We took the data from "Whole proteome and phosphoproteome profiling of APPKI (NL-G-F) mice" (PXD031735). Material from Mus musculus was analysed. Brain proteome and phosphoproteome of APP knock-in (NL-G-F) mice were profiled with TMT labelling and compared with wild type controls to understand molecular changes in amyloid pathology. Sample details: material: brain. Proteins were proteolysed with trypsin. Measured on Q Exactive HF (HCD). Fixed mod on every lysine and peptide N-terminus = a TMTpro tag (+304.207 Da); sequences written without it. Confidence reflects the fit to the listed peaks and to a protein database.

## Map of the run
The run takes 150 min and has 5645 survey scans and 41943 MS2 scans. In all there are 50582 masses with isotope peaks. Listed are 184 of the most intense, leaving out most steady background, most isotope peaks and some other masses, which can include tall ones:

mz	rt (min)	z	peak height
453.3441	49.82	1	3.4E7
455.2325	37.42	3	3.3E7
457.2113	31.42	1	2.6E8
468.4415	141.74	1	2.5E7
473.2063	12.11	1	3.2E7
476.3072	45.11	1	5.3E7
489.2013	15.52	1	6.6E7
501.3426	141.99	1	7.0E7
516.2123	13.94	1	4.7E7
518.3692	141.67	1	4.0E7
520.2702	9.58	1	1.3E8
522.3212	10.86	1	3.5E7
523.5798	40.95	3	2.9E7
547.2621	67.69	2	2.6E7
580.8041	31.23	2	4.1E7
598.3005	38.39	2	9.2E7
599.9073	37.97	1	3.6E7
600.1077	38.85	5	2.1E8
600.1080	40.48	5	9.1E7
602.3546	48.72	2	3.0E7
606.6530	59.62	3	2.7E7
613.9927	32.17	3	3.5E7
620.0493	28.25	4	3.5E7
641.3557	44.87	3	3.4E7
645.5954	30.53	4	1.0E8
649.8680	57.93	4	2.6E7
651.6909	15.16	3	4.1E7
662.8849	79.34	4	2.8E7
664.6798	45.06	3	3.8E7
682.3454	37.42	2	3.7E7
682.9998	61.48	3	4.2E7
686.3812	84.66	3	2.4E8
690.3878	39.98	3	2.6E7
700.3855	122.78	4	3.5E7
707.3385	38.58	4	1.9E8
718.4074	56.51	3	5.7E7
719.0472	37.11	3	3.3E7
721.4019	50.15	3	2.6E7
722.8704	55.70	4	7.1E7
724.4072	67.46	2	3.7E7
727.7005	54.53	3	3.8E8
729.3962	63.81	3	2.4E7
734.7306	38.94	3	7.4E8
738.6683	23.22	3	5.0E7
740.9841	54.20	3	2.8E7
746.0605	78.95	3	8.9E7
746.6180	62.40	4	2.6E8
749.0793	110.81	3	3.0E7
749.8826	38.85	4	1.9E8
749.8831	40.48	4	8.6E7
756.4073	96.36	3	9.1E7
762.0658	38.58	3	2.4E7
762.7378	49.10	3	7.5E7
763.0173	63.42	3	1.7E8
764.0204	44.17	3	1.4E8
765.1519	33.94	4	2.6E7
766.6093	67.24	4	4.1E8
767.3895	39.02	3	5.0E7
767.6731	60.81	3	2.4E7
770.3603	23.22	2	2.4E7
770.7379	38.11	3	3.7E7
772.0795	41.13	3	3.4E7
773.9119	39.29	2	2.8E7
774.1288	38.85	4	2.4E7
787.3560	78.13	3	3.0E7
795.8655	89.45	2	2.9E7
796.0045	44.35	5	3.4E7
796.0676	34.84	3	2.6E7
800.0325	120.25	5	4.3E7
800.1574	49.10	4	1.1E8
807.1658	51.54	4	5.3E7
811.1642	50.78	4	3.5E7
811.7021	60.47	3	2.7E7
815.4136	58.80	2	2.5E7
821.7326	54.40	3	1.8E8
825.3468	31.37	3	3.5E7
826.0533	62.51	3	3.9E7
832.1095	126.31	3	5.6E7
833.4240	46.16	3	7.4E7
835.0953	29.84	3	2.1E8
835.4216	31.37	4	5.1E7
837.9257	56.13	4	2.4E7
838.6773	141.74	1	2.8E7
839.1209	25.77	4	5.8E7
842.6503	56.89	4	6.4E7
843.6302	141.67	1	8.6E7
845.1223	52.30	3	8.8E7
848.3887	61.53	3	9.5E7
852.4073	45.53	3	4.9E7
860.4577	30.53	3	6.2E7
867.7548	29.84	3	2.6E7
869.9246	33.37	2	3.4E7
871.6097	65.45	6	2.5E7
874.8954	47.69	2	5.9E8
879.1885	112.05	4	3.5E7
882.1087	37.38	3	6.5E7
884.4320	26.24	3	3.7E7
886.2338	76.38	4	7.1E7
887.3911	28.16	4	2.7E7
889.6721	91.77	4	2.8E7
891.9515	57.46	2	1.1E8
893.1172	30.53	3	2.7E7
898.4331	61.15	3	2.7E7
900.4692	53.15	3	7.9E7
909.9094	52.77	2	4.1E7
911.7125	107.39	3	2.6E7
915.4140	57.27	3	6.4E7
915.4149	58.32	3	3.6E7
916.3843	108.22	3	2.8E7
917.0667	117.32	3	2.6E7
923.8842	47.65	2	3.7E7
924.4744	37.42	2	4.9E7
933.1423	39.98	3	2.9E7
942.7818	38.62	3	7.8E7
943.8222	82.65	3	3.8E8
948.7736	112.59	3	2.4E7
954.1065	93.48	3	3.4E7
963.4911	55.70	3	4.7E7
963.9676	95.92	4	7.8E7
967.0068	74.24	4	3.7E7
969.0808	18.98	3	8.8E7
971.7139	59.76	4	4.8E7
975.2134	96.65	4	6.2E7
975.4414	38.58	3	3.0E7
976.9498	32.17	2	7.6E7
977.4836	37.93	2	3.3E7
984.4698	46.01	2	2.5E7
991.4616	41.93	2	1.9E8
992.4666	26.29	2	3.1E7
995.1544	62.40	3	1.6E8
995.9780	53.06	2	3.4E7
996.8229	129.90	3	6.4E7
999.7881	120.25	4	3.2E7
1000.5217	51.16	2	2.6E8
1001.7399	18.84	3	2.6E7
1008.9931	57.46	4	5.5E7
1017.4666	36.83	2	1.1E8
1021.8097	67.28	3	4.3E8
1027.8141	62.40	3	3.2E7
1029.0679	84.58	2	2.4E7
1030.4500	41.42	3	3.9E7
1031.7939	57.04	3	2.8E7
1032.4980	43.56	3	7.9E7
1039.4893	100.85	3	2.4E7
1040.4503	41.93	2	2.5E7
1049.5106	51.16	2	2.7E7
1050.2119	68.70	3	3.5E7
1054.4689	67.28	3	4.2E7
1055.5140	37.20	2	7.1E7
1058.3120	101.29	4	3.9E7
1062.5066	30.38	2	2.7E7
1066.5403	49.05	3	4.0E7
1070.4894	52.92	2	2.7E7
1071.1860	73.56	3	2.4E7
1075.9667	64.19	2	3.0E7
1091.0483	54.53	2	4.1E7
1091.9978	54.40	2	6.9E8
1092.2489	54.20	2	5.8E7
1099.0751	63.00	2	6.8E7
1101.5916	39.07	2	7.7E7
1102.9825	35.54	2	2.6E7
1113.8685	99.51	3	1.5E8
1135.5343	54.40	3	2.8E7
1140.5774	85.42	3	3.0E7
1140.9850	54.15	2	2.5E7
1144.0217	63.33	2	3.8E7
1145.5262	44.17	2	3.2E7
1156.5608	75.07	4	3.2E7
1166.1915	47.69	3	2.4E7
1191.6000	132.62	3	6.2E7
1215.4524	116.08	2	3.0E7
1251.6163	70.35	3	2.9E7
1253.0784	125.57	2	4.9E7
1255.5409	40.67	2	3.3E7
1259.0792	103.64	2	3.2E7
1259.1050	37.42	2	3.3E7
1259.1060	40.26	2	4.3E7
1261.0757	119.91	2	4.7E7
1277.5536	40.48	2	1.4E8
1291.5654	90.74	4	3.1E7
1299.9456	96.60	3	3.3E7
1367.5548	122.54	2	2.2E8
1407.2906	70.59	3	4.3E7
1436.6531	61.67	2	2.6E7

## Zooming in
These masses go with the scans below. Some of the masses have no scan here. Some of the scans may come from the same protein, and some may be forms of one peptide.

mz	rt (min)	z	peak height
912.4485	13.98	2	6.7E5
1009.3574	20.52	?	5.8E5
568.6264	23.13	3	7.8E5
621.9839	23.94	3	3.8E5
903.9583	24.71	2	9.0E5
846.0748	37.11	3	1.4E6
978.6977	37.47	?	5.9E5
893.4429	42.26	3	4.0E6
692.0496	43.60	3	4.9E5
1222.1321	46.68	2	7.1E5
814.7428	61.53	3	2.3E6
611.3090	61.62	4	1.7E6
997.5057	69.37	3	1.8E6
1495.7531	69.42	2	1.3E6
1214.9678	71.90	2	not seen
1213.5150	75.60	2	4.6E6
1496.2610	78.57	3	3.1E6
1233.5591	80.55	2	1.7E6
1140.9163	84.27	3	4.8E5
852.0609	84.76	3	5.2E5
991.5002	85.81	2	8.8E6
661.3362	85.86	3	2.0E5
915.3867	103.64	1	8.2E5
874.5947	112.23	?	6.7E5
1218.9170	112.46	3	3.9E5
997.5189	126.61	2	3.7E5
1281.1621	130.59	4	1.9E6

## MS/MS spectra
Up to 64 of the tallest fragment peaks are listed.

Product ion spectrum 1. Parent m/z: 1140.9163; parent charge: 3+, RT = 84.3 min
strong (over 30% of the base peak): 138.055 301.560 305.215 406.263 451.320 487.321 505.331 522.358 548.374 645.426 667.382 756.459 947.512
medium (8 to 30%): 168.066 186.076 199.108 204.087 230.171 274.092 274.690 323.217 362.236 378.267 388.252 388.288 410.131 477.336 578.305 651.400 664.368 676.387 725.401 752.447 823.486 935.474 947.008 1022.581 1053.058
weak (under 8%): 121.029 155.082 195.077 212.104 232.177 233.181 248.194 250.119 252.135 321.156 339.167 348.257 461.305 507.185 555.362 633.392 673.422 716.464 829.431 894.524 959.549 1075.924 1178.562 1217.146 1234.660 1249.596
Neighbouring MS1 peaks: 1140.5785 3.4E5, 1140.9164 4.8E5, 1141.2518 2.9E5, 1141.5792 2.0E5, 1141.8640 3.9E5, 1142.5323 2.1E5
What each peak is: 451.320 = y1 +K | 548.374 = y2 +P | 274.690 = y2^2+ | 645.426 = y3 +P | 323.217 = y3^2+ | 716.464 = y4 +A | 959.549 = y6 +NE | 664.368 = y9^2+ +RPD | 947.512 = y14^2+ | 1053.058 = y16^2+ +PN | 212.104 = internal-GPG | 252.135 = internal-PGP | 339.167 = internal-PGPS | 305.215 = cleaved tag
ID: SDPTSEGPGPSPNPPSWVRPDNEAPPK, probability 0.90
Protein: Misshapen-like kinase 1 (Mink1, Q9JM52)

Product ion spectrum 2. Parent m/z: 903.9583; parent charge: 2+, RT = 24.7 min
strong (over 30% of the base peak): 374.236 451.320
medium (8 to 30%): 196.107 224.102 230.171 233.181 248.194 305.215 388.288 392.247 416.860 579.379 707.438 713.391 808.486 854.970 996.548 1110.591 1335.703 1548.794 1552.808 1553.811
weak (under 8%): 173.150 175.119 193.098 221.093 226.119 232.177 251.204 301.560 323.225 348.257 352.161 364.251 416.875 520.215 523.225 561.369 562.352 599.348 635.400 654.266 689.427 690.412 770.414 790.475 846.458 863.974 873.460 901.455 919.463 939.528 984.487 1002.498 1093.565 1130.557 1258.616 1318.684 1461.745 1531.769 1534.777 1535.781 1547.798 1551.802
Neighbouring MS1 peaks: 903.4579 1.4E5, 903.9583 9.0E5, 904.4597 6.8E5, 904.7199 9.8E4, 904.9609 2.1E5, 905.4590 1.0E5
What each peak is: 451.320 = y1 +K | 579.379 = y2 +Q | 707.438 = y3 +Q | 808.486 = y4 +T | 939.528 = y5 +M | 996.548 = y6 +G | 1110.591 = y7 +N | 1335.703 = y9 +PQ | 561.369 = y2-18 | 562.352 = y2-17 | 689.427 = y3-18 | 690.412 = y3-17 | 790.475 = y4-18 | 1093.565 = y7-17 | 1318.684 = y9-17 | 599.348 = b3-98 | 713.391 = b4-98 | 770.414 = b5-98 | 901.455 = b6-98 | 1002.498 = b7-98 | 1130.557 = b8-98 | 1258.616 = b9-98 | 854.970 = precursor-98^2+ | 305.215 = cleaved tag
ID: S(+79.97)PQNGMTQQK, probability 0.99
Protein: RIKEN cDNA D430041D05 gene (D430041D05Rik, A0A2R8VKG2)

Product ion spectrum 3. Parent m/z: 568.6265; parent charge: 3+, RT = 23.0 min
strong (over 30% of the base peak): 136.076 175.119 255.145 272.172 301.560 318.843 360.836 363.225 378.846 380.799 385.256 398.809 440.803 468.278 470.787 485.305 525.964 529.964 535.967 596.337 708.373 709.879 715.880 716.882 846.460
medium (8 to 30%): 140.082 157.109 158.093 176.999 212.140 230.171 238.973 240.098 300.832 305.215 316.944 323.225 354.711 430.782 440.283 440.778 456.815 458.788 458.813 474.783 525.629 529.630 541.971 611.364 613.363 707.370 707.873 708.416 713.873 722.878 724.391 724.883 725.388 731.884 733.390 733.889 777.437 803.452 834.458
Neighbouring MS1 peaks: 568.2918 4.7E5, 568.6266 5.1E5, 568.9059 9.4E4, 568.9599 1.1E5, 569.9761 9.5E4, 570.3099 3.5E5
What each peak is: 175.119 = y1 +R | 272.172 = y2 +P | 385.256 = y3 +L | 363.225 = y6^2+ +PSR | 468.278 = b1 +Y | 596.337 = b2 +Q | 724.391 = b3 +Q | 157.109 = y1-18 | 158.093 = y1-17 | 255.145 = y2-17 | 611.364 = y5-17 | 708.416 = y6-17 | 354.711 = y6-17^2+ | 707.370 = b3-17 | 440.283 = a1 | 136.076 = immonium Y | 305.215 = cleaved tag | 708.373 = b3-17 M+1
ID: YQQSS(+79.97)PSRLPR isolated at M+1, probability 0.75; YQQS(+79.97)SPSRLPR isolated at M+1, probability 0.20
Positional isomers that this scan does not fully resolve.
Protein: RIKEN cDNA D430041D05 gene (D430041D05Rik, A0A2R8VKG2)

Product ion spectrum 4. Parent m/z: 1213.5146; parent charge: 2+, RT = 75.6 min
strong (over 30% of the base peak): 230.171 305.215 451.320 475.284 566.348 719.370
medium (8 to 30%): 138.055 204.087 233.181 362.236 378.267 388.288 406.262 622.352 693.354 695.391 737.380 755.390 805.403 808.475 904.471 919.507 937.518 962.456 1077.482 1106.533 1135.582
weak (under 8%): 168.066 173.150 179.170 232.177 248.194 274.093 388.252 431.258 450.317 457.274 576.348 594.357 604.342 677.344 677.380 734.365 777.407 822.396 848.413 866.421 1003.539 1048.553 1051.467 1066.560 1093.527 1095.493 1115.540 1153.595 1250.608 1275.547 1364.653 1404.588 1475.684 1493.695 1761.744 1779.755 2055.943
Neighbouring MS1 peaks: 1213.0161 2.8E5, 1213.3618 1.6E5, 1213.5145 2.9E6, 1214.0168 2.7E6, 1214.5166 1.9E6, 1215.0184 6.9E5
What each peak is: 451.320 = y1 +K | 566.348 = y2 +D | 695.391 = y3 +E | 808.475 = y4 +L | 937.518 = y5 +E | 1066.560 = y6 +E | 406.262 = b1 +T | 677.380 = y3-18 | 919.507 = y5-18 | 1048.553 = y6-18 | 1135.582 = y7-98 | 1250.608 = y8-98 | 1364.653 = y9-98 | 1493.695 = y10-98 | 475.284 = b2-98 | 622.352 = b3-98 | 737.380 = b4-98 | 866.421 = b5-98 | 1095.493 = b7-98 | 378.267 = a1 | 305.215 = cleaved tag
ID: TS(+79.97)FDENDS(+79.97)EELEDK, probability 0.95
Protein: Eukaryotic translation initiation factor 5B (Eif5b, Q05D44)

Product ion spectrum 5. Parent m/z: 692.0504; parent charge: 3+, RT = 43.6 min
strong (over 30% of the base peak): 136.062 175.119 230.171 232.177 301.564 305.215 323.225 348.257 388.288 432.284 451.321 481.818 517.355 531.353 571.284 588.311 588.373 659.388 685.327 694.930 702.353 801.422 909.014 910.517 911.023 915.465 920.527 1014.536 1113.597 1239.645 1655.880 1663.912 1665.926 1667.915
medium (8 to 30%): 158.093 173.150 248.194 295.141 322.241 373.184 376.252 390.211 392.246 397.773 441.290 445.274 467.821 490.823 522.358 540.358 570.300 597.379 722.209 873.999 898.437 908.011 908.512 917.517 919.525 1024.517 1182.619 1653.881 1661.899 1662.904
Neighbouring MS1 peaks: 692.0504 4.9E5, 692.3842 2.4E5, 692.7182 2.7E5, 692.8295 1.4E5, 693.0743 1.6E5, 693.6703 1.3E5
What each peak is: 175.119 = y1 +R | 390.211 = y3 +NT | 588.311 = y5 +PT | 702.353 = y6 +N | 801.422 = y7 +V | 915.465 = y8 +N | 1014.536 = y9 +V | 1113.597 = y10 +V | 397.773 = b2^2+ +KG | 158.093 = y1-17 | 373.184 = y3-17 | 570.300 = y5-18 | 571.284 = y5-17 | 685.327 = y6-17 | 898.437 = y8-17 | 1182.619 = y11-98 | 1239.645 = y12-98 | 432.284 = b3-98^2+ | 481.818 = b4-98^2+ | 531.353 = b5-98^2+ | 588.373 = b6-98^2+ | 694.930 = b8-98^2+ | 1667.915 = b10-17 | 659.388 = precursor-98^3+ | 305.215 = cleaved tag
ID: KGS(+79.97)VVNVNPTNTR, probability 0.99
Protein: Misshapen-like kinase 1 (Mink1, Q9JM52) (or a close relative)

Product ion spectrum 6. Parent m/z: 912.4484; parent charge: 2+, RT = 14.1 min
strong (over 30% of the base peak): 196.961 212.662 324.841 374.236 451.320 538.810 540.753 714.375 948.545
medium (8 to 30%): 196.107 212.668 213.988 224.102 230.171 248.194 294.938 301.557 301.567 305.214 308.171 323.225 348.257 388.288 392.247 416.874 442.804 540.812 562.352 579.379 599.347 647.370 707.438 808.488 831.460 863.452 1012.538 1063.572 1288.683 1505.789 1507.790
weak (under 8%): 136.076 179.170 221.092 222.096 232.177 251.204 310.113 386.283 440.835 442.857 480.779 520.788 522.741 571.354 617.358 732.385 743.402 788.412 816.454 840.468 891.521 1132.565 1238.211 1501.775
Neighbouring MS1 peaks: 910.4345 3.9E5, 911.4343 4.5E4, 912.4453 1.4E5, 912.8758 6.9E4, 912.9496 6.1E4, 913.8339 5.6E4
Compared with scan 2, this peptide measures about 16.98 Da heavier. The peaks in common include that scan's y1, y2 and y3.
What each peak is: 451.320 = y1 +K | 579.379 = y2 +Q | 707.438 = y3 +Q | 392.247 = b1 +S | 617.358 = b3 +PQ | 732.385 = b4 +N(+0.98) | 562.352 = y2-17 | 599.347 = b3-18 | 714.375 = b4-18 | 863.452 = precursor-98^2+ | 305.214 = cleaved tag
ID: SPQN(+0.98)GM(+15.99)T(+79.97)QQK, probability 0.60
Protein: RIKEN cDNA D430041D05 gene (D430041D05Rik, A0A2R8VKG2), if the peptide is right

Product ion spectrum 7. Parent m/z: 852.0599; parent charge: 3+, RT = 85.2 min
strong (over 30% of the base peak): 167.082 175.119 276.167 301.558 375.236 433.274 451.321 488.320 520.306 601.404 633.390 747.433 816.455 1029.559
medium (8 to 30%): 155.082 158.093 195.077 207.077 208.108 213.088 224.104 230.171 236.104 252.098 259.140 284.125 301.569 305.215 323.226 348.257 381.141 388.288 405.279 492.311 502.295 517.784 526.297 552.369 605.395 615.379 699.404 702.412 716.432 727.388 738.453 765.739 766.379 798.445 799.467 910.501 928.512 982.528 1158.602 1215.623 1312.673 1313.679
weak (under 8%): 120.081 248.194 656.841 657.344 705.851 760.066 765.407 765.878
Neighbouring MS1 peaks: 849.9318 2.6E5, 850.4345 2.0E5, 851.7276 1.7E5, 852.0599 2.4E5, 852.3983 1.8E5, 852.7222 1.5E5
What each peak is: 175.119 = y1 +R | 276.167 = y2 +T | 375.236 = y3 +V | 488.320 = y4 +L | 601.404 = y5 +L | 716.432 = y6 +D | 433.274 = b1 +Q | 520.306 = b2 +S | 633.390 = b3 +L | 747.433 = b4 +N | 158.093 = y1-17 | 259.140 = y2-17 | 699.404 = y6-17 | 799.467 = y7-64 | 928.512 = y8-64 | 1029.559 = y9-64 | 1158.602 = y10-64 | 1215.623 = y11-64 | 1312.673 = y12-64 | 502.295 = b2-18 | 615.379 = b3-18 | 816.455 = b5-98 | 405.279 = a1 | 492.311 = a2 | 605.395 = a3 | 155.082 = internal-PG | 284.125 = internal-PGE | 305.215 = cleaved tag | 1313.679 = y12-64 M+1
ID: QSLNS(+79.97)PS(+79.97)PGETEM(+15.99)DLLVTR, probability 0.80; QSLNS(+79.97)PSPGET(+79.97)EM(+15.99)DLLVTR, probability 0.10
Positional isomers that this scan does not fully resolve.
Protein: RIKEN cDNA D430041D05 gene (D430041D05Rik, A0A2R8VKG2)

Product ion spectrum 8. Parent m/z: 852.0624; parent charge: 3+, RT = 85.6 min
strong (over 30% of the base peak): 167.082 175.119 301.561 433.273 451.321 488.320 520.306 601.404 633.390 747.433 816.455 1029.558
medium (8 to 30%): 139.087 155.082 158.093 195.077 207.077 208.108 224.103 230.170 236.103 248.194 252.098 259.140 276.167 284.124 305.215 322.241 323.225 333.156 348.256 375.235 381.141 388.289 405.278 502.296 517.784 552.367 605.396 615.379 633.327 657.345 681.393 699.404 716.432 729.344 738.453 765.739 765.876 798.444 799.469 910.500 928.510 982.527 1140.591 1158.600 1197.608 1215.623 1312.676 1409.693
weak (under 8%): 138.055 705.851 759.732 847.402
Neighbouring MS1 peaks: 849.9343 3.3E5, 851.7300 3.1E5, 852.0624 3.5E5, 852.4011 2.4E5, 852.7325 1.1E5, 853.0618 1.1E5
What each peak is: 175.119 = y1 +R | 276.167 = y2 +T | 375.235 = y3 +V | 488.320 = y4 +L | 601.404 = y5 +L | 716.432 = y6 +D | 433.273 = b1 +Q | 520.306 = b2 +S | 633.390 = b3 +L | 747.433 = b4 +N | 158.093 = y1-17 | 259.140 = y2-17 | 699.404 = y6-17 | 799.469 = y7-64 | 928.510 = y8-64 | 1029.558 = y9-64 | 1158.600 = y10-64 | 1215.623 = y11-64 | 1312.676 = y12-64 | 502.296 = b2-18 | 615.379 = b3-18 | 816.455 = b5-98 | 405.278 = a1 | 605.396 = a3 | 155.082 = internal-PG | 284.124 = internal-PGE | 305.215 = cleaved tag
ID: QSLNS(+79.97)PS(+79.97)PGETEM(+15.99)DLLVTR, probability 0.80; QSLNS(+79.97)PSPGET(+79.97)EM(+15.99)DLLVTR, probability 0.10
Positional isomers that this scan does not fully resolve.
Protein: RIKEN cDNA D430041D05 gene (D430041D05Rik, A0A2R8VKG2)

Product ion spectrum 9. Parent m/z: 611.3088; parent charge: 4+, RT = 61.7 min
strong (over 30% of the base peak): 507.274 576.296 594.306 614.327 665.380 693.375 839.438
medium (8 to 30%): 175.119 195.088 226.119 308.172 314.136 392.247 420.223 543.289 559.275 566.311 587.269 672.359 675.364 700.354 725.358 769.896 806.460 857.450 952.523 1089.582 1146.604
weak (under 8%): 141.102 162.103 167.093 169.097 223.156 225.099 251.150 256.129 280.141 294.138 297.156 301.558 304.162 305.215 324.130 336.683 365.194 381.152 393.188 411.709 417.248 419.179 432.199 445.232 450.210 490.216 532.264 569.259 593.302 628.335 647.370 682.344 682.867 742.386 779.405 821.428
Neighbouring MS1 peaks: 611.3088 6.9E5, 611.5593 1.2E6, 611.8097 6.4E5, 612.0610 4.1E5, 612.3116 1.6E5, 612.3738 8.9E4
What each peak is: 175.119 = y1 +R | 304.162 = y2 +E | 417.248 = y3 +L | 392.247 = b1 +S | 507.274 = b2 +D | 594.306 = b3 +S | 693.375 = b4 +V | 806.460 = b5 +L | 628.335 = b10^2+ | 543.289 = y5-98 | 614.327 = y6-98 | 742.386 = y7-98 | 839.438 = y8-98 | 420.223 = y8-98^2+ | 952.523 = y9-98 | 1089.582 = y10-98 | 1146.604 = y11-98 | 769.896 = y15-98^2+ | 576.296 = b3-18 | 675.364 = b4-18 | 857.450 = b14-17^2+ | 566.311 = a3 | 665.380 = a4 | 141.102 = internal-PA-28 | 167.093 = internal-HG-28 | 169.097 = internal-PA | 195.088 = internal-HG | 223.156 = internal-HL-28 | 225.099 = internal-SH | 226.119 = internal-PQ | 251.150 = internal-HL | 256.129 = internal-PAS | 297.156 = internal-PQA | 308.172 = internal-GHL | 393.188 = internal-PASH | 419.179 = internal-SHGH | 445.232 = internal-HGHL | 450.210 = internal-PASHG | 587.269 = internal-PASHGH | 305.215 = cleaved tag
ID: SDSVLPASHGHLPQAGS(+79.97)LER, probability 0.99
Protein: Misshapen-like kinase 1 (Mink1, Q9JM52)

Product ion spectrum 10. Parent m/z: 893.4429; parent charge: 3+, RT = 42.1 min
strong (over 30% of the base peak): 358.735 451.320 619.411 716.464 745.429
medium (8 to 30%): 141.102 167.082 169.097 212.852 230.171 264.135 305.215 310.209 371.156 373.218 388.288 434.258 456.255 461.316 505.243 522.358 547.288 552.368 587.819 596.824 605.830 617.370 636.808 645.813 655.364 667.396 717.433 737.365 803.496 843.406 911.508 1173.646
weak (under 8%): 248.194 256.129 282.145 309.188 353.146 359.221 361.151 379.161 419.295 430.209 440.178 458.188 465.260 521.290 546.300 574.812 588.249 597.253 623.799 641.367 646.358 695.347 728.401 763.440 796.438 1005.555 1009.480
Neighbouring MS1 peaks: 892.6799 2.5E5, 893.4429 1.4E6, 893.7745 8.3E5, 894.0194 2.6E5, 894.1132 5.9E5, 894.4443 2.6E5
What each peak is: 451.320 = y1 +K | 522.358 = y2 +A | 619.411 = y3 +P | 310.209 = y3^2+ | 716.464 = y4 +P | 358.735 = y4^2+ | 803.496 = y5 +S | 1005.555 = y7 +SD | 1173.646 = y9 +PA | 461.316 = b1 +R | 843.406 = b4 +SS(+79.97)Q | 617.370 = b3-98 | 309.188 = b3-98^2+ | 745.429 = b4-98 | 373.218 = b4-98^2+ | 1009.480 = b6-98 | 505.243 = b6-98^2+ | 141.102 = internal-PA-28 | 169.097 = internal-PA | 256.129 = internal-PAS | 264.135 = internal-SPP-18 | 282.145 = internal-SPP | 371.156 = internal-PASD | 458.188 = internal-PASDS | 305.215 = cleaved tag
ID: RSS(+79.97)QPS(+79.97)PTTVPASDSPPAK, probability 0.55; RS(+79.97)SQPS(+79.97)PTTVPASDSPPAK, probability 0.40
Positional isomers that this scan does not fully resolve.
Protein: MAP7 domain-containing protein 1 (Map7d1, A2AJI0)

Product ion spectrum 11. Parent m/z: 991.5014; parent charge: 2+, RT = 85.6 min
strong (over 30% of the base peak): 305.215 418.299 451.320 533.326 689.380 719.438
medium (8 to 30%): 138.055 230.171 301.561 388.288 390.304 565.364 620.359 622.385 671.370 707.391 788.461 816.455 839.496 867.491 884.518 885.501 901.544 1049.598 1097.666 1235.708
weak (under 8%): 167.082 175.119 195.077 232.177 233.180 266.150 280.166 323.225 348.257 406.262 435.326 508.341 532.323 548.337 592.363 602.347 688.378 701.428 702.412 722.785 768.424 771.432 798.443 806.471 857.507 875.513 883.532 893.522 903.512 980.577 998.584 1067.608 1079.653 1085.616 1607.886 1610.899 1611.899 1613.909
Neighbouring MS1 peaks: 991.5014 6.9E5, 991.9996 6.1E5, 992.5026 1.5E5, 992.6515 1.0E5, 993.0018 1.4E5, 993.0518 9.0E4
What each peak is: 451.320 = y1 +K | 565.364 = y2 +N | 622.385 = y3 +G | 719.438 = y4 +P | 418.299 = b1 +L | 533.326 = b2 +D | 620.359 = b3 +S | 548.337 = y2-17 | 701.428 = y4-18 | 702.412 = y4-17 | 788.461 = y5-98 | 901.544 = y6-98 | 1097.666 = y8-98 | 602.347 = b3-18 | 689.380 = b4-98 | 885.501 = b6-98 | 998.584 = b7-98 | 390.304 = a1 | 592.363 = a3 | 305.215 = cleaved tag
ID: LDSS(+79.97)PVLS(+79.97)PGNK, probability 0.99
Protein: Misshapen-like kinase 1 (Mink1, Q9JM52)

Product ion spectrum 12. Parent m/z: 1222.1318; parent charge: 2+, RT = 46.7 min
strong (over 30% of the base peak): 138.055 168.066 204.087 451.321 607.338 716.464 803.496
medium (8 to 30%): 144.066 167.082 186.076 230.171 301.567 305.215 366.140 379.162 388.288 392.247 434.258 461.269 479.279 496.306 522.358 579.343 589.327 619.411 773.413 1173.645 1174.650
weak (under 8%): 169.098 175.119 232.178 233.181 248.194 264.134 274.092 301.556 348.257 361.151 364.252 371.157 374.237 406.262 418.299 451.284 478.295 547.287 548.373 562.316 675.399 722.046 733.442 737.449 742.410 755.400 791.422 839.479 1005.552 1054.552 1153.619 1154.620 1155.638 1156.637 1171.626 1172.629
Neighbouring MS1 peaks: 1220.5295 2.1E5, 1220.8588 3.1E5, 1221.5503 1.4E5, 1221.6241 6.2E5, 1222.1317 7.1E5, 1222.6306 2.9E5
What each peak is: 451.321 = y1 +K | 522.358 = y2 +A | 619.411 = y3 +P | 716.464 = y4 +P | 803.496 = y5 +S | 1005.552 = y7 +SD | 1173.645 = y9 +PA | 392.247 = b1 +S | 479.279 = b2 +S | 607.338 = b3 +Q | 791.422 = b5 +PS | 1155.638 = y9-18 | 461.269 = b2-18 | 589.327 = b3-18 | 773.413 = b5-18 | 1171.626 = b9-98 | 364.252 = a1 | 451.284 = a2 | 579.343 = a3 | 1172.629 = precursor-98^2+ | 169.098 = internal-PA | 371.157 = internal-PASD | 305.215 = cleaved tag | 1156.637 = y9-18 M+1 | 1174.650 = y9 M+1
ID: SSQPSPT(+79.97)TVPASDSPPAK isolated at M+1, probability 0.45; SSQPSPTT(+79.97)VPASDSPPAK isolated at M+1, probability 0.40; SSQPS(+79.97)PTTVPASDSPPAK isolated at M+1, probability 0.15
Positional isomers that this scan does not fully resolve.
Protein: MAP7 domain-containing protein 1 (Map7d1, A2AJI0)

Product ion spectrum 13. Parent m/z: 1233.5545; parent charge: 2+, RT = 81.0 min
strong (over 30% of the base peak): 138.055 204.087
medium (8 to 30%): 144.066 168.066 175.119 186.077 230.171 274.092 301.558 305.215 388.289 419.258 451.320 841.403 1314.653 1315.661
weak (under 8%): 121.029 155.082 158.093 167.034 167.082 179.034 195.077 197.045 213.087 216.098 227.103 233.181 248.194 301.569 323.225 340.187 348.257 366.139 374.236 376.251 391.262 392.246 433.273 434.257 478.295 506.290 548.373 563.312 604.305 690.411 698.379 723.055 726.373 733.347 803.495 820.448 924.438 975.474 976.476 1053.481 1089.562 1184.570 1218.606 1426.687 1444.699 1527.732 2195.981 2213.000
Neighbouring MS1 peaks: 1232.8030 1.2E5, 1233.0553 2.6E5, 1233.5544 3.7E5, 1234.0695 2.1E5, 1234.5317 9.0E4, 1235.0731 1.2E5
What each peak is: 175.119 = y1 +R | 604.305 = y5 | 733.347 = y6 +E | 975.474 = y8 +IE | 1314.653 = y11 +PEI | 419.258 = b1 +N | 506.290 = b2 +S | 563.312 = b3 +G | 726.373 = b4 +Y | 841.403 = b5 +D | 158.093 = y1-17 | 924.438 = b6-98 | 1053.481 = b7-98 | 391.262 = a1 | 478.295 = a2 | 698.379 = a4 | 305.215 = cleaved tag | 976.476 = y8 M+1 | 1315.661 = y11 M+1
ID: NSGYDT(+79.97)EPEIIEETNVDR isolated at M+1, probability 0.98
Protein: RIKEN cDNA D430041D05 gene (D430041D05Rik, A0A2R8VKG2)

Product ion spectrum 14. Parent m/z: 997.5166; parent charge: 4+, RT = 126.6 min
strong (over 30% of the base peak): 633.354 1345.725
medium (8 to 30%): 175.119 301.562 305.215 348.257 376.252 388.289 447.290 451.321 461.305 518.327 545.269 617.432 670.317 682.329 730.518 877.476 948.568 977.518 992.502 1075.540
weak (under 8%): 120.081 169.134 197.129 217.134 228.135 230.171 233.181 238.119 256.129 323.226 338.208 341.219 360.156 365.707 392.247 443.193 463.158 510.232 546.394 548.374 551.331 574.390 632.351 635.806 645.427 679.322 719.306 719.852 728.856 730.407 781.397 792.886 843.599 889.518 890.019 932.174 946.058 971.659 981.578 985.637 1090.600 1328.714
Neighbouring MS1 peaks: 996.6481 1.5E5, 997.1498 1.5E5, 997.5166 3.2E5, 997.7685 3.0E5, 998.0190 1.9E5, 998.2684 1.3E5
What each peak is: 175.119 = y1 +R | 545.269 = y5 | 682.329 = y6 +H | 781.397 = y7 +V | 977.518 = y9 +PV | 1090.600 = y10 +L | 1345.725 = y13 +PSA | 889.518 = y14^2+ +K | 946.058 = y15^2+ +I | 981.578 = y16^2+ +A | 376.252 = b1 +A | 447.290 = b2 +A | 518.327 = b3 +A | 633.354 = b4 +D | 730.407 = b5 +P | 877.476 = b6 +F | 992.502 = b7 +D | 360.156 = y3-17 | 1075.540 = b8-98 | 348.257 = a1 | 169.134 = internal-PV-28 | 197.129 = internal-PV | 228.135 = internal-VQ | 238.119 = internal-PSA-18 | 256.129 = internal-PSA | 341.219 = internal-VQL | 546.394 = internal-IK | 617.432 = internal-AIK | 730.518 = internal-IAIK | 120.081 = immonium F | 305.215 = cleaved tag | 890.019 = y14^2+ M+1
ID: AAADPFDT(+79.97)SS(+79.97)GSVQLIAIKPSALPVVHPASDR isolated at M+1, probability 0.25; AAADPFDT(+79.97)S(+79.97)SGSVQLIAIKPSALPVVHPASDR isolated at M+1, probability 0.20; AAADPFDT(+79.97)SSGS(+79.97)VQLIAIKPSALPVVHPASDR isolated at M+1, probability 0.20; AAADPFDTSS(+79.97)GS(+79.97)VQLIAIKPSALPVVHPASDR isolated at M+1, probability 0.10
Positional isomers that this scan does not fully resolve.
Protein: RIKEN cDNA D430041D05 gene (D430041D05Rik, A0A2R8VKG2), if the peptide is right

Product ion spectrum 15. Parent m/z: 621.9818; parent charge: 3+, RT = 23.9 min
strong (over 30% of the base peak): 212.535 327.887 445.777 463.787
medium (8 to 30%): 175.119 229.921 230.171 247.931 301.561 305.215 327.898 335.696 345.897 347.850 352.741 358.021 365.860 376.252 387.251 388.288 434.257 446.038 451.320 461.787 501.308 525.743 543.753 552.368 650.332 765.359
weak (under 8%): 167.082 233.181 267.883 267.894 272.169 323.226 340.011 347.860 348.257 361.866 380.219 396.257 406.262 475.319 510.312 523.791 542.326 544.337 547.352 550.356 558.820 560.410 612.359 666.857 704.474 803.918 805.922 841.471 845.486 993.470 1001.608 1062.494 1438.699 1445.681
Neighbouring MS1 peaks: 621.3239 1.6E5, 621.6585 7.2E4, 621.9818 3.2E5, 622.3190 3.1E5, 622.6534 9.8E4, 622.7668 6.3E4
What each peak is: 175.119 = y1 +R | 704.474 = y3 +PK | 352.741 = y3^2+ | 434.257 = b1 +E | 650.332 = b3 +TD | 765.359 = b4 +D | 993.470 = b6 +ID | 387.251 = y4-98^2+ | 1001.608 = y6-98 | 501.308 = y6-98^2+ | 558.820 = y7-98^2+ | 666.857 = y9-98^2+ | 1062.494 = b7-98 | 406.262 = a1 | 305.215 = cleaved tag
ID: ETDDIDS(+79.97)PKR, probability 0.99
Protein: LIM and calponin homology domains-containing protein 1 (Limch1, Q3UH68)

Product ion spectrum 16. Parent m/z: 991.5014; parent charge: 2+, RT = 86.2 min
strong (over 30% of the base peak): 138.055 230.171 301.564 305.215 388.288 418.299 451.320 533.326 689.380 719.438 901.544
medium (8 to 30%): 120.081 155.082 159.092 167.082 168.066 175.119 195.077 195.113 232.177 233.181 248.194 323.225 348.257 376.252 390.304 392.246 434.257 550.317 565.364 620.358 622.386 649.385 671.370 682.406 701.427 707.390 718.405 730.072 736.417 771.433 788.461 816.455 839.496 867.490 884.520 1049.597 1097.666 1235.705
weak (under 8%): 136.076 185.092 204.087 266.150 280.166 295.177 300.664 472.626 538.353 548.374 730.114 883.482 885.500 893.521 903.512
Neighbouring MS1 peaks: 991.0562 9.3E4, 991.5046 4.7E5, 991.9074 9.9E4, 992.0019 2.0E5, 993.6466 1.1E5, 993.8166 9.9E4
The same precursor as scan 11. Recurring here: scan 11's b1, b2, b3, y1, y2, y3 and y4.
What each peak is: 451.320 = y1 +K | 565.364 = y2 +N | 622.386 = y3 +G | 719.438 = y4 +P | 418.299 = b1 +L | 533.326 = b2 +D | 620.358 = b3 +S | 701.427 = y4-18 | 788.461 = y5-98 | 901.544 = y6-98 | 1097.666 = y8-98 | 689.380 = b4-98 | 885.500 = b6-98 | 390.304 = a1 | 155.082 = internal-PG | 305.215 = cleaved tag
ID: LDSS(+79.97)PVLS(+79.97)PGNK, probability 0.99
Protein: Misshapen-like kinase 1 (Mink1, Q9JM52)

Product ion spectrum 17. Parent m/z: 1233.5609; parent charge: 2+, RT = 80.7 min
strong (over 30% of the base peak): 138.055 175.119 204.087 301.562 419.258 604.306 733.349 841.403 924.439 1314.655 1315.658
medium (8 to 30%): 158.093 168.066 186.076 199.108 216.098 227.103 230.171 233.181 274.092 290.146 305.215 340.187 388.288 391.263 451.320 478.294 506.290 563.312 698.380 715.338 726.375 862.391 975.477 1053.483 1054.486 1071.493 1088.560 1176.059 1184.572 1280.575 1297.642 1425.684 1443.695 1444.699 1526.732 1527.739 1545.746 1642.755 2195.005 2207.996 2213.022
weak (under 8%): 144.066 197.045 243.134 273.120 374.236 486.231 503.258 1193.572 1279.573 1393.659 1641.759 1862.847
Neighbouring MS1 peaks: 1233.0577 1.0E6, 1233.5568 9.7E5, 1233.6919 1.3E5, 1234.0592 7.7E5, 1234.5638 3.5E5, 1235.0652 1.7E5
What each peak is: 175.119 = y1 +R | 290.146 = y2 +D | 503.258 = y4 +NV | 604.306 = y5 +T | 733.349 = y6 +E | 862.391 = y7 +E | 975.477 = y8 +I | 1088.560 = y9 +I | 1314.655 = y11 +PE | 1443.695 = y12 +E | 419.258 = b1 +N | 506.290 = b2 +S | 563.312 = b3 +G | 726.375 = b4 +Y | 841.403 = b5 +D | 158.093 = y1-17 | 273.120 = y2-17 | 486.231 = y4-17 | 715.338 = y6-18 | 1425.684 = y12-18 | 1526.732 = y13-98 | 1641.759 = y14-98 | 924.439 = b6-98 | 1053.483 = b7-98 | 1279.573 = b9-98 | 391.263 = a1 | 478.294 = a2 | 698.380 = a4 | 199.108 = internal-EP-28 | 216.098 = internal-TN | 227.103 = internal-EP | 243.134 = internal-EI | 340.187 = internal-PEI | 305.215 = cleaved tag | 1054.486 = b7-98 M+1 | 1280.575 = b9-98 M+1 | 1315.658 = y11 M+1 | 1444.699 = y12 M+1 | 1527.739 = y13-98 M+1 | 1642.755 = y14-98 M+1
ID: NSGYDT(+79.97)EPEIIEETNVDR isolated at M+1, probability 0.99
Protein: RIKEN cDNA D430041D05 gene (D430041D05Rik, A0A2R8VKG2)

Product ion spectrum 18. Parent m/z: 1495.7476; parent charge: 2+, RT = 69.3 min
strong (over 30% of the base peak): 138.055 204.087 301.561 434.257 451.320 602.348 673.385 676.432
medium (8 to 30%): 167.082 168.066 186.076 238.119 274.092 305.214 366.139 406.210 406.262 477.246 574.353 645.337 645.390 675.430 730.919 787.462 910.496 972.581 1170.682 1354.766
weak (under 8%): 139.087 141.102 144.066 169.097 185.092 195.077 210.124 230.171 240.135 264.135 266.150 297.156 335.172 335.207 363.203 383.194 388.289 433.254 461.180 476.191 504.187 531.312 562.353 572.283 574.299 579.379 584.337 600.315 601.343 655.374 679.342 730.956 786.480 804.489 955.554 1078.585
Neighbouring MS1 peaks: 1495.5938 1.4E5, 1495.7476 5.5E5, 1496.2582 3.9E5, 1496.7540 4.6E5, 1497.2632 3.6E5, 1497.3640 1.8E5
What each peak is: 451.320 = y1 +K | 579.379 = y2 +Q | 676.432 = y3 +P | 804.489 = y4 +Q | 972.581 = y6 +PA | 1170.682 = y8 +PT | 1354.766 = y10 +PS | 434.257 = b1 +E | 531.312 = b2 +P | 602.348 = b3 +A | 673.385 = b4 +A | 562.353 = y2-17 | 786.480 = y4-18 | 787.462 = y4-17 | 955.554 = y6-17 | 584.337 = b3-18 | 655.374 = b4-18 | 910.496 = b7-98 | 1078.585 = b9-98 | 406.262 = a1 | 574.353 = a3 | 645.390 = a4 | 141.102 = internal-PA-28 | 167.082 = internal-PS-18 | 169.097 = internal-PA | 185.092 = internal-PS | 240.135 = internal-PAA | 266.150 = internal-PAP | 297.156 = internal-PAQ | 383.194 = internal-PSPT | 461.180 = internal-PS(+79.97)PV | 504.187 = internal-PAS(+79.97)PA | 305.214 = cleaved tag
ID: EPAAPAS(+79.97)PAPS(+79.97)PVPSPTPAQPQK, probability 0.95
Protein: MAP7 domain-containing protein 1 (Map7d1, A2AJI0)

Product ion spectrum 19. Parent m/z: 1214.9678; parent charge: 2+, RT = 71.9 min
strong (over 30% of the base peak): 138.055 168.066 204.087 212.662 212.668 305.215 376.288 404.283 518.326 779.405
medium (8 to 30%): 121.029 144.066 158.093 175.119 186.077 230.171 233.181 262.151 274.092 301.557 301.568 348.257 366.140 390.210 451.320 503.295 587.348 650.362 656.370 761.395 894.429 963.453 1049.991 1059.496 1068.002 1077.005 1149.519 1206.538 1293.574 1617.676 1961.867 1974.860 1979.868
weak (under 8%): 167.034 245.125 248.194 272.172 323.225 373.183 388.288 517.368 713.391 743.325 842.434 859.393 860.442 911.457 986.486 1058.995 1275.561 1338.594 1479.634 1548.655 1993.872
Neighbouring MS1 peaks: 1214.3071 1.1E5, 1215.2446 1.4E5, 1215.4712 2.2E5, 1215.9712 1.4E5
What each peak is: 175.119 = y1 +R | 262.151 = y2 +S | 390.210 = y3 +Q | 503.295 = y4 +L | 650.362 = y5 +F | 779.405 = y6 +E | 894.429 = y7 +D | 404.283 = b1 +V | 518.326 = b2 +N | 158.093 = y1-17 | 245.125 = y2-17 | 373.183 = y3-17 | 761.395 = y6-18 | 963.453 = y8-98 | 1149.519 = y10-98 | 1206.538 = y11-98 | 1293.574 = y12-98 | 1479.634 = y14-98 | 587.348 = b3-98 | 376.288 = a1 | 305.215 = cleaved tag
ID: VNS(+79.97)S(+79.97)GESGGES(+79.97)DEFLQSR, probability 0.90; VNS(+79.97)SGES(+79.97)GGES(+79.97)DEFLQSR, probability 0.05
Positional isomers that this scan does not fully resolve.
Protein: Eukaryotic translation initiation factor 5B (Eif5b, Q05D44)

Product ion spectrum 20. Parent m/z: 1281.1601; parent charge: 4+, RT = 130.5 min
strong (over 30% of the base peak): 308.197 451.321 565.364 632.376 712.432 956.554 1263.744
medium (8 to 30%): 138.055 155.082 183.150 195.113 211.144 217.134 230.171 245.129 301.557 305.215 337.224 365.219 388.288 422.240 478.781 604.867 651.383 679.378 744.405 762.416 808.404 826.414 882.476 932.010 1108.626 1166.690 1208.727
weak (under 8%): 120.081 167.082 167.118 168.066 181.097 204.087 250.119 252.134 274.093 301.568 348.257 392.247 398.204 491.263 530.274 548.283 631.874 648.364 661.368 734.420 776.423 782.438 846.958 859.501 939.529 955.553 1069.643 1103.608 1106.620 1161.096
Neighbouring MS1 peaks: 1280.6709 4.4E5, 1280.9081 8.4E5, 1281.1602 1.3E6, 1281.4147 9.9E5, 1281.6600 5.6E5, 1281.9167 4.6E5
What each peak is: 451.321 = y1 +K | 565.364 = y2 +N | 712.432 = y3 +F | 859.501 = y4 +F | 956.554 = y5 +P | 478.781 = y5^2+ | 1069.643 = y6 +L | 1166.690 = y7 +P | 1263.744 = y8 +P | 632.376 = y8^2+ | 392.247 = b1 +S | 648.364 = b3 +QQ | 776.423 = b4 +Q | 1208.727 = b5 +K | 604.867 = b5^2+ | 782.438 = b8^2+ +PEE | 846.958 = b9^2+ +E | 882.476 = b10^2+ +A | 932.010 = b11^2+ +V | 939.529 = y5-17 | 1161.096 = b16-98^2+ | 155.082 = internal-PG | 167.118 = internal-PP-28 | 183.150 = internal-IP-28 | 195.113 = internal-PP | 211.144 = internal-IP | 217.134 = internal-PF-28 | 245.129 = internal-PF | 252.134 = internal-PGP | 308.197 = internal-PPL | 365.219 = internal-IPGP | 422.240 = internal-PGPLG | 120.081 = immonium F | 305.215 = cleaved tag
ID: SQQQKPEEEAVSSSQS(+79.97)PTATEIPGPLGSGLM(+15.99)PPLPFFNK isolated at M+2, probability 0.40; SQQQKPEEEAVSSS(+79.97)QSPTATEIPGPLGSGLM(+15.99)PPLPFFNK isolated at M+2, probability 0.15; SQQQKPEEEAVSS(+79.97)SQSPTATEIPGPLGSGLM(+15.99)PPLPFFNK isolated at M+2, probability 0.15; SQQQKPEEEAVS(+79.97)SSQSPTATEIPGPLGSGLM(+15.99)PPLPFFNK isolated at M+2, probability 0.10
Positional isomers that this scan does not fully resolve.
Protein: Reticulon-1 (Rtn1, Q8K0T0), if the peptide is right

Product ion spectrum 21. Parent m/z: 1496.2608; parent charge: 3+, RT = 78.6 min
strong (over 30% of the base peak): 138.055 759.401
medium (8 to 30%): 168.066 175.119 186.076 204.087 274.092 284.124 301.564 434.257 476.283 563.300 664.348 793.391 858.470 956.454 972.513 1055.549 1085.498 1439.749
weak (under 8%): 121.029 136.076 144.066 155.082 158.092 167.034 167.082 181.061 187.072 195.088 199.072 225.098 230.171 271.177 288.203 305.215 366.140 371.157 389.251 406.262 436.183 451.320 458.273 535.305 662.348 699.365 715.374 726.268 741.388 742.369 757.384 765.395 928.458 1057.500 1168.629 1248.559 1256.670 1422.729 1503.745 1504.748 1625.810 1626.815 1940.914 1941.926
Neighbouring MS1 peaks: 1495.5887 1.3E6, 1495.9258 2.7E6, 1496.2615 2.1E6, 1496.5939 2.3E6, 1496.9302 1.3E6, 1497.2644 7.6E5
What each peak is: 175.119 = y1 +R | 288.203 = y2 +L | 389.251 = y3 +T | 476.283 = y4 +S | 662.348 = y6 +GE | 759.401 = y7 +P | 858.470 = y8 +V | 972.513 = y9 +N | 1503.745 = y14 | 434.257 = b1 +E | 563.300 = b2 +E | 664.348 = b3 +T | 793.391 = b4 +E | 956.454 = b5 +Y | 1085.498 = b6 +E | 1248.559 = b7 +Y | 158.092 = y1-17 | 271.177 = y2-17 | 458.273 = y4-18 | 741.388 = y7-18 | 742.369 = y7-17 | 1055.549 = y10-64 | 1168.629 = y11-64 | 1439.749 = y14-64 | 1625.810 = y16-64 | 1940.914 = y19-64 | 406.262 = a1 | 535.305 = a2 | 765.395 = a4 | 928.458 = a5 | 1057.500 = a6 | 155.082 = internal-PG | 187.072 = internal-GE | 195.088 = internal-HG | 284.124 = internal-GEP | 371.157 = internal-GEPS | 136.076 = immonium Y | 305.215 = cleaved tag | 1504.748 = y14 M+1 | 1626.815 = y16-64 M+1 | 1941.926 = y19-64 M+1
ID: EETEYEYS(+79.97)GSEEEDDS(+79.97)HGEEGEPSSIM(+15.99)NVPGESTLR isolated at M+2, probability 0.25; EETEYEYS(+79.97)GS(+79.97)EEEDDSHGEEGEPSSIM(+15.99)NVPGESTLR isolated at M+2, probability 0.25; EETEYEYSGS(+79.97)EEEDDS(+79.97)HGEEGEPSSIM(+15.99)NVPGESTLR isolated at M+2, probability 0.25
Positional isomers that this scan does not fully resolve.
Protein: Misshapen-like kinase 1 (Mink1, Q9JM52), if the peptide is right

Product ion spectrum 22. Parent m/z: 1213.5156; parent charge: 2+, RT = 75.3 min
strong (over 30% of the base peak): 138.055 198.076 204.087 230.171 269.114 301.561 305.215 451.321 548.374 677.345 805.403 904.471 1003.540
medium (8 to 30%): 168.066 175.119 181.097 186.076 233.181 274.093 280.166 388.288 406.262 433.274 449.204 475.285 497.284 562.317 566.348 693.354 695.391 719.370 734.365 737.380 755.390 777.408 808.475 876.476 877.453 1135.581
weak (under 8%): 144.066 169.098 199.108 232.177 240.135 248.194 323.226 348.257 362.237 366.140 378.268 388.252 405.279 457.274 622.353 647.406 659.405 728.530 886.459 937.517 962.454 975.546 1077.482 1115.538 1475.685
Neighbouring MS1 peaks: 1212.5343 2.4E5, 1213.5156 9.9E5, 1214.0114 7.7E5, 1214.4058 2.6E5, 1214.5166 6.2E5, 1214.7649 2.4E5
Same precursor as scan 4 and at about the same time. Shared peaks include that scan's b1, y1, y2, y3, y4 and y5.
What each peak is: 451.321 = y1 +K | 566.348 = y2 +D | 695.391 = y3 +E | 808.475 = y4 +L | 937.517 = y5 +E | 406.262 = b1 +T | 1135.581 = y7-98 | 475.285 = b2-98 | 622.353 = b3-98 | 737.380 = b4-98 | 378.268 = a1 | 305.215 = cleaved tag
ID: TS(+79.97)FDENDS(+79.97)EELEDK, probability 0.95
Protein: Eukaryotic translation initiation factor 5B (Eif5b, Q05D44)

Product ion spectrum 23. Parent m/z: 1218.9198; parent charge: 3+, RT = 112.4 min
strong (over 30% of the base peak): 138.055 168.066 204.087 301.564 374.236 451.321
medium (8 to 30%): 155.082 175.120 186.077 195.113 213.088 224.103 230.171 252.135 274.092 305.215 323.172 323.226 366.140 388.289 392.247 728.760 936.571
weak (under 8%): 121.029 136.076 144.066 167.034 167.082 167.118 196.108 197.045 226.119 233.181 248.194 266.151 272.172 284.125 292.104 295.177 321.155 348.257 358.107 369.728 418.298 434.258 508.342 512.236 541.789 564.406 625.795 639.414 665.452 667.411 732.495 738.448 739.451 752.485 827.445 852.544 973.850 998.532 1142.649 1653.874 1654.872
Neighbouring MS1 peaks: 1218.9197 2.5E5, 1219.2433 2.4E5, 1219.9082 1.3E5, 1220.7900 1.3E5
What each peak is: 451.321 = y1 +K | 564.406 = y2 +L | 665.452 = y3 +T | 752.485 = y4 +S | 936.571 = y6 +PS | 1142.649 = y8-98 | 1653.874 = y13-98 | 827.445 = y13-98^2+ | 667.411 = b4-98 | 738.448 = b5-98 | 305.215 = cleaved tag | 739.451 = b5-98 M+1 | 1654.872 = y13-98 M+1
ID: S(+79.97)PPVAM(+15.99)ETASTGMAAVPDALDHS(+79.97)PSSTLK isolated at M+2, probability 0.90
Protein: Reticulon-1 (Rtn1, Q8K0T0)

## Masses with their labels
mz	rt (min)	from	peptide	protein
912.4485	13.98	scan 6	SPQN(+0.98)GM(+15.99)T(+79.97)QQK (uncertain)	RIKEN cDNA D430041D05 gene (A0A2R8VKG2), if the peptide is right
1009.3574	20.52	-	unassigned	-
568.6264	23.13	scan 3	YQQSS(+79.97)PSRLPR isolated at M+1 (site uncertain)	RIKEN cDNA D430041D05 gene (A0A2R8VKG2)
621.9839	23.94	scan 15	ETDDIDS(+79.97)PKR	Limch1
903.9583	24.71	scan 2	S(+79.97)PQNGMTQQK	RIKEN cDNA D430041D05 gene (A0A2R8VKG2)
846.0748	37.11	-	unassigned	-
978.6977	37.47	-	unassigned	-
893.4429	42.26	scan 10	RSS(+79.97)QPS(+79.97)PTTVPASDSPPAK (site uncertain)	Map7d1
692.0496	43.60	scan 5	KGS(+79.97)VVNVNPTNTR	Mink1 (or a close relative)
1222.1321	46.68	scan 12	SSQPSPT(+79.97)TVPASDSPPAK isolated at M+1 (site uncertain)	Map7d1
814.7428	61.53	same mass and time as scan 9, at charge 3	SDSVLPASHGHLPQAGS(+79.97)LER	Mink1
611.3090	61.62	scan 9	SDSVLPASHGHLPQAGS(+79.97)LER	Mink1
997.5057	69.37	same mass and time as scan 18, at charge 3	EPAAPAS(+79.97)PAPS(+79.97)PVPSPTPAQPQK	Map7d1
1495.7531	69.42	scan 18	EPAAPAS(+79.97)PAPS(+79.97)PVPSPTPAQPQK	Map7d1
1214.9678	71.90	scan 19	VNS(+79.97)S(+79.97)GESGGES(+79.97)DEFLQSR (site uncertain)	Eif5b
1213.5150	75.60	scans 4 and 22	TS(+79.97)FDENDS(+79.97)EELEDK	Eif5b
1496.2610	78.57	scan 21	EETEYEYS(+79.97)GSEEEDDS(+79.97)HGEEGEPSSIM(+15.99)NVPGESTLR isolated at M+2 (only a guess)	Mink1, if the peptide is right
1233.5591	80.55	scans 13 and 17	NSGYDT(+79.97)EPEIIEETNVDR isolated at M+1	RIKEN cDNA D430041D05 gene (A0A2R8VKG2)
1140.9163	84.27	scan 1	SDPTSEGPGPSPNPPSWVRPDNEAPPK	Mink1
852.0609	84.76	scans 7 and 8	QSLNS(+79.97)PS(+79.97)PGETEM(+15.99)DLLVTR (site uncertain)	RIKEN cDNA D430041D05 gene (A0A2R8VKG2)
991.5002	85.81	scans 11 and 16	LDSS(+79.97)PVLS(+79.97)PGNK	Mink1
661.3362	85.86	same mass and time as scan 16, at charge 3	LDSS(+79.97)PVLS(+79.97)PGNK	Mink1
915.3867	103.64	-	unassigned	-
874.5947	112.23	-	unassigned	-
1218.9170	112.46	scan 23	S(+79.97)PPVAM(+15.99)ETASTGMAAVPDALDHS(+79.97)PSSTLK isolated at M+2	Rtn1
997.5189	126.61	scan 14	AAADPFDT(+79.97)SS(+79.97)GSVQLIAIKPSALPVVHPASDR isolated at M+1 (only a guess)	RIKEN cDNA D430041D05 gene (A0A2R8VKG2), if the peptide is right
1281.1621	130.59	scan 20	SQQQKPEEEAVSSSQS(+79.97)PTATEIPGPLGSGLM(+15.99)PPLPFFNK isolated at M+2 (only a guess)	Rtn1, if the peptide is right

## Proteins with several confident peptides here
- Scans 1, 5, 9, 11 and 16: 4 peptides of Misshapen-like kinase 1 (Mink1, Q9JM52). These scans cover residues 644-670, 713-732, 743-754 and 967-979 of its 1308 residues. 1 of the peptides could also come from a close relative. Scan 21 may belong here too.
- Scans 2, 3, 7, 8, 13 and 17: 4 peptides of RIKEN cDNA D430041D05 gene (D430041D05Rik, A0A2R8VKG2). These scans cover residues 1561-1570, 1725-1743, 1752-1769 and 2021-2031 of its 2099 residues. Scans 6 and 14 may belong here too.
- Scans 4, 19 and 22: 2 peptides of Eukaryotic translation initiation factor 5B (Eif5b, Q05D44). These scans cover residues 107-120 and 181-198 of its 1216 residues.
- Scans 10, 12 and 18: 3 peptides of MAP7 domain-containing protein 1 (Map7d1, A2AJI0). These scans cover residues 113-131 and 538-560 of its 846 residues.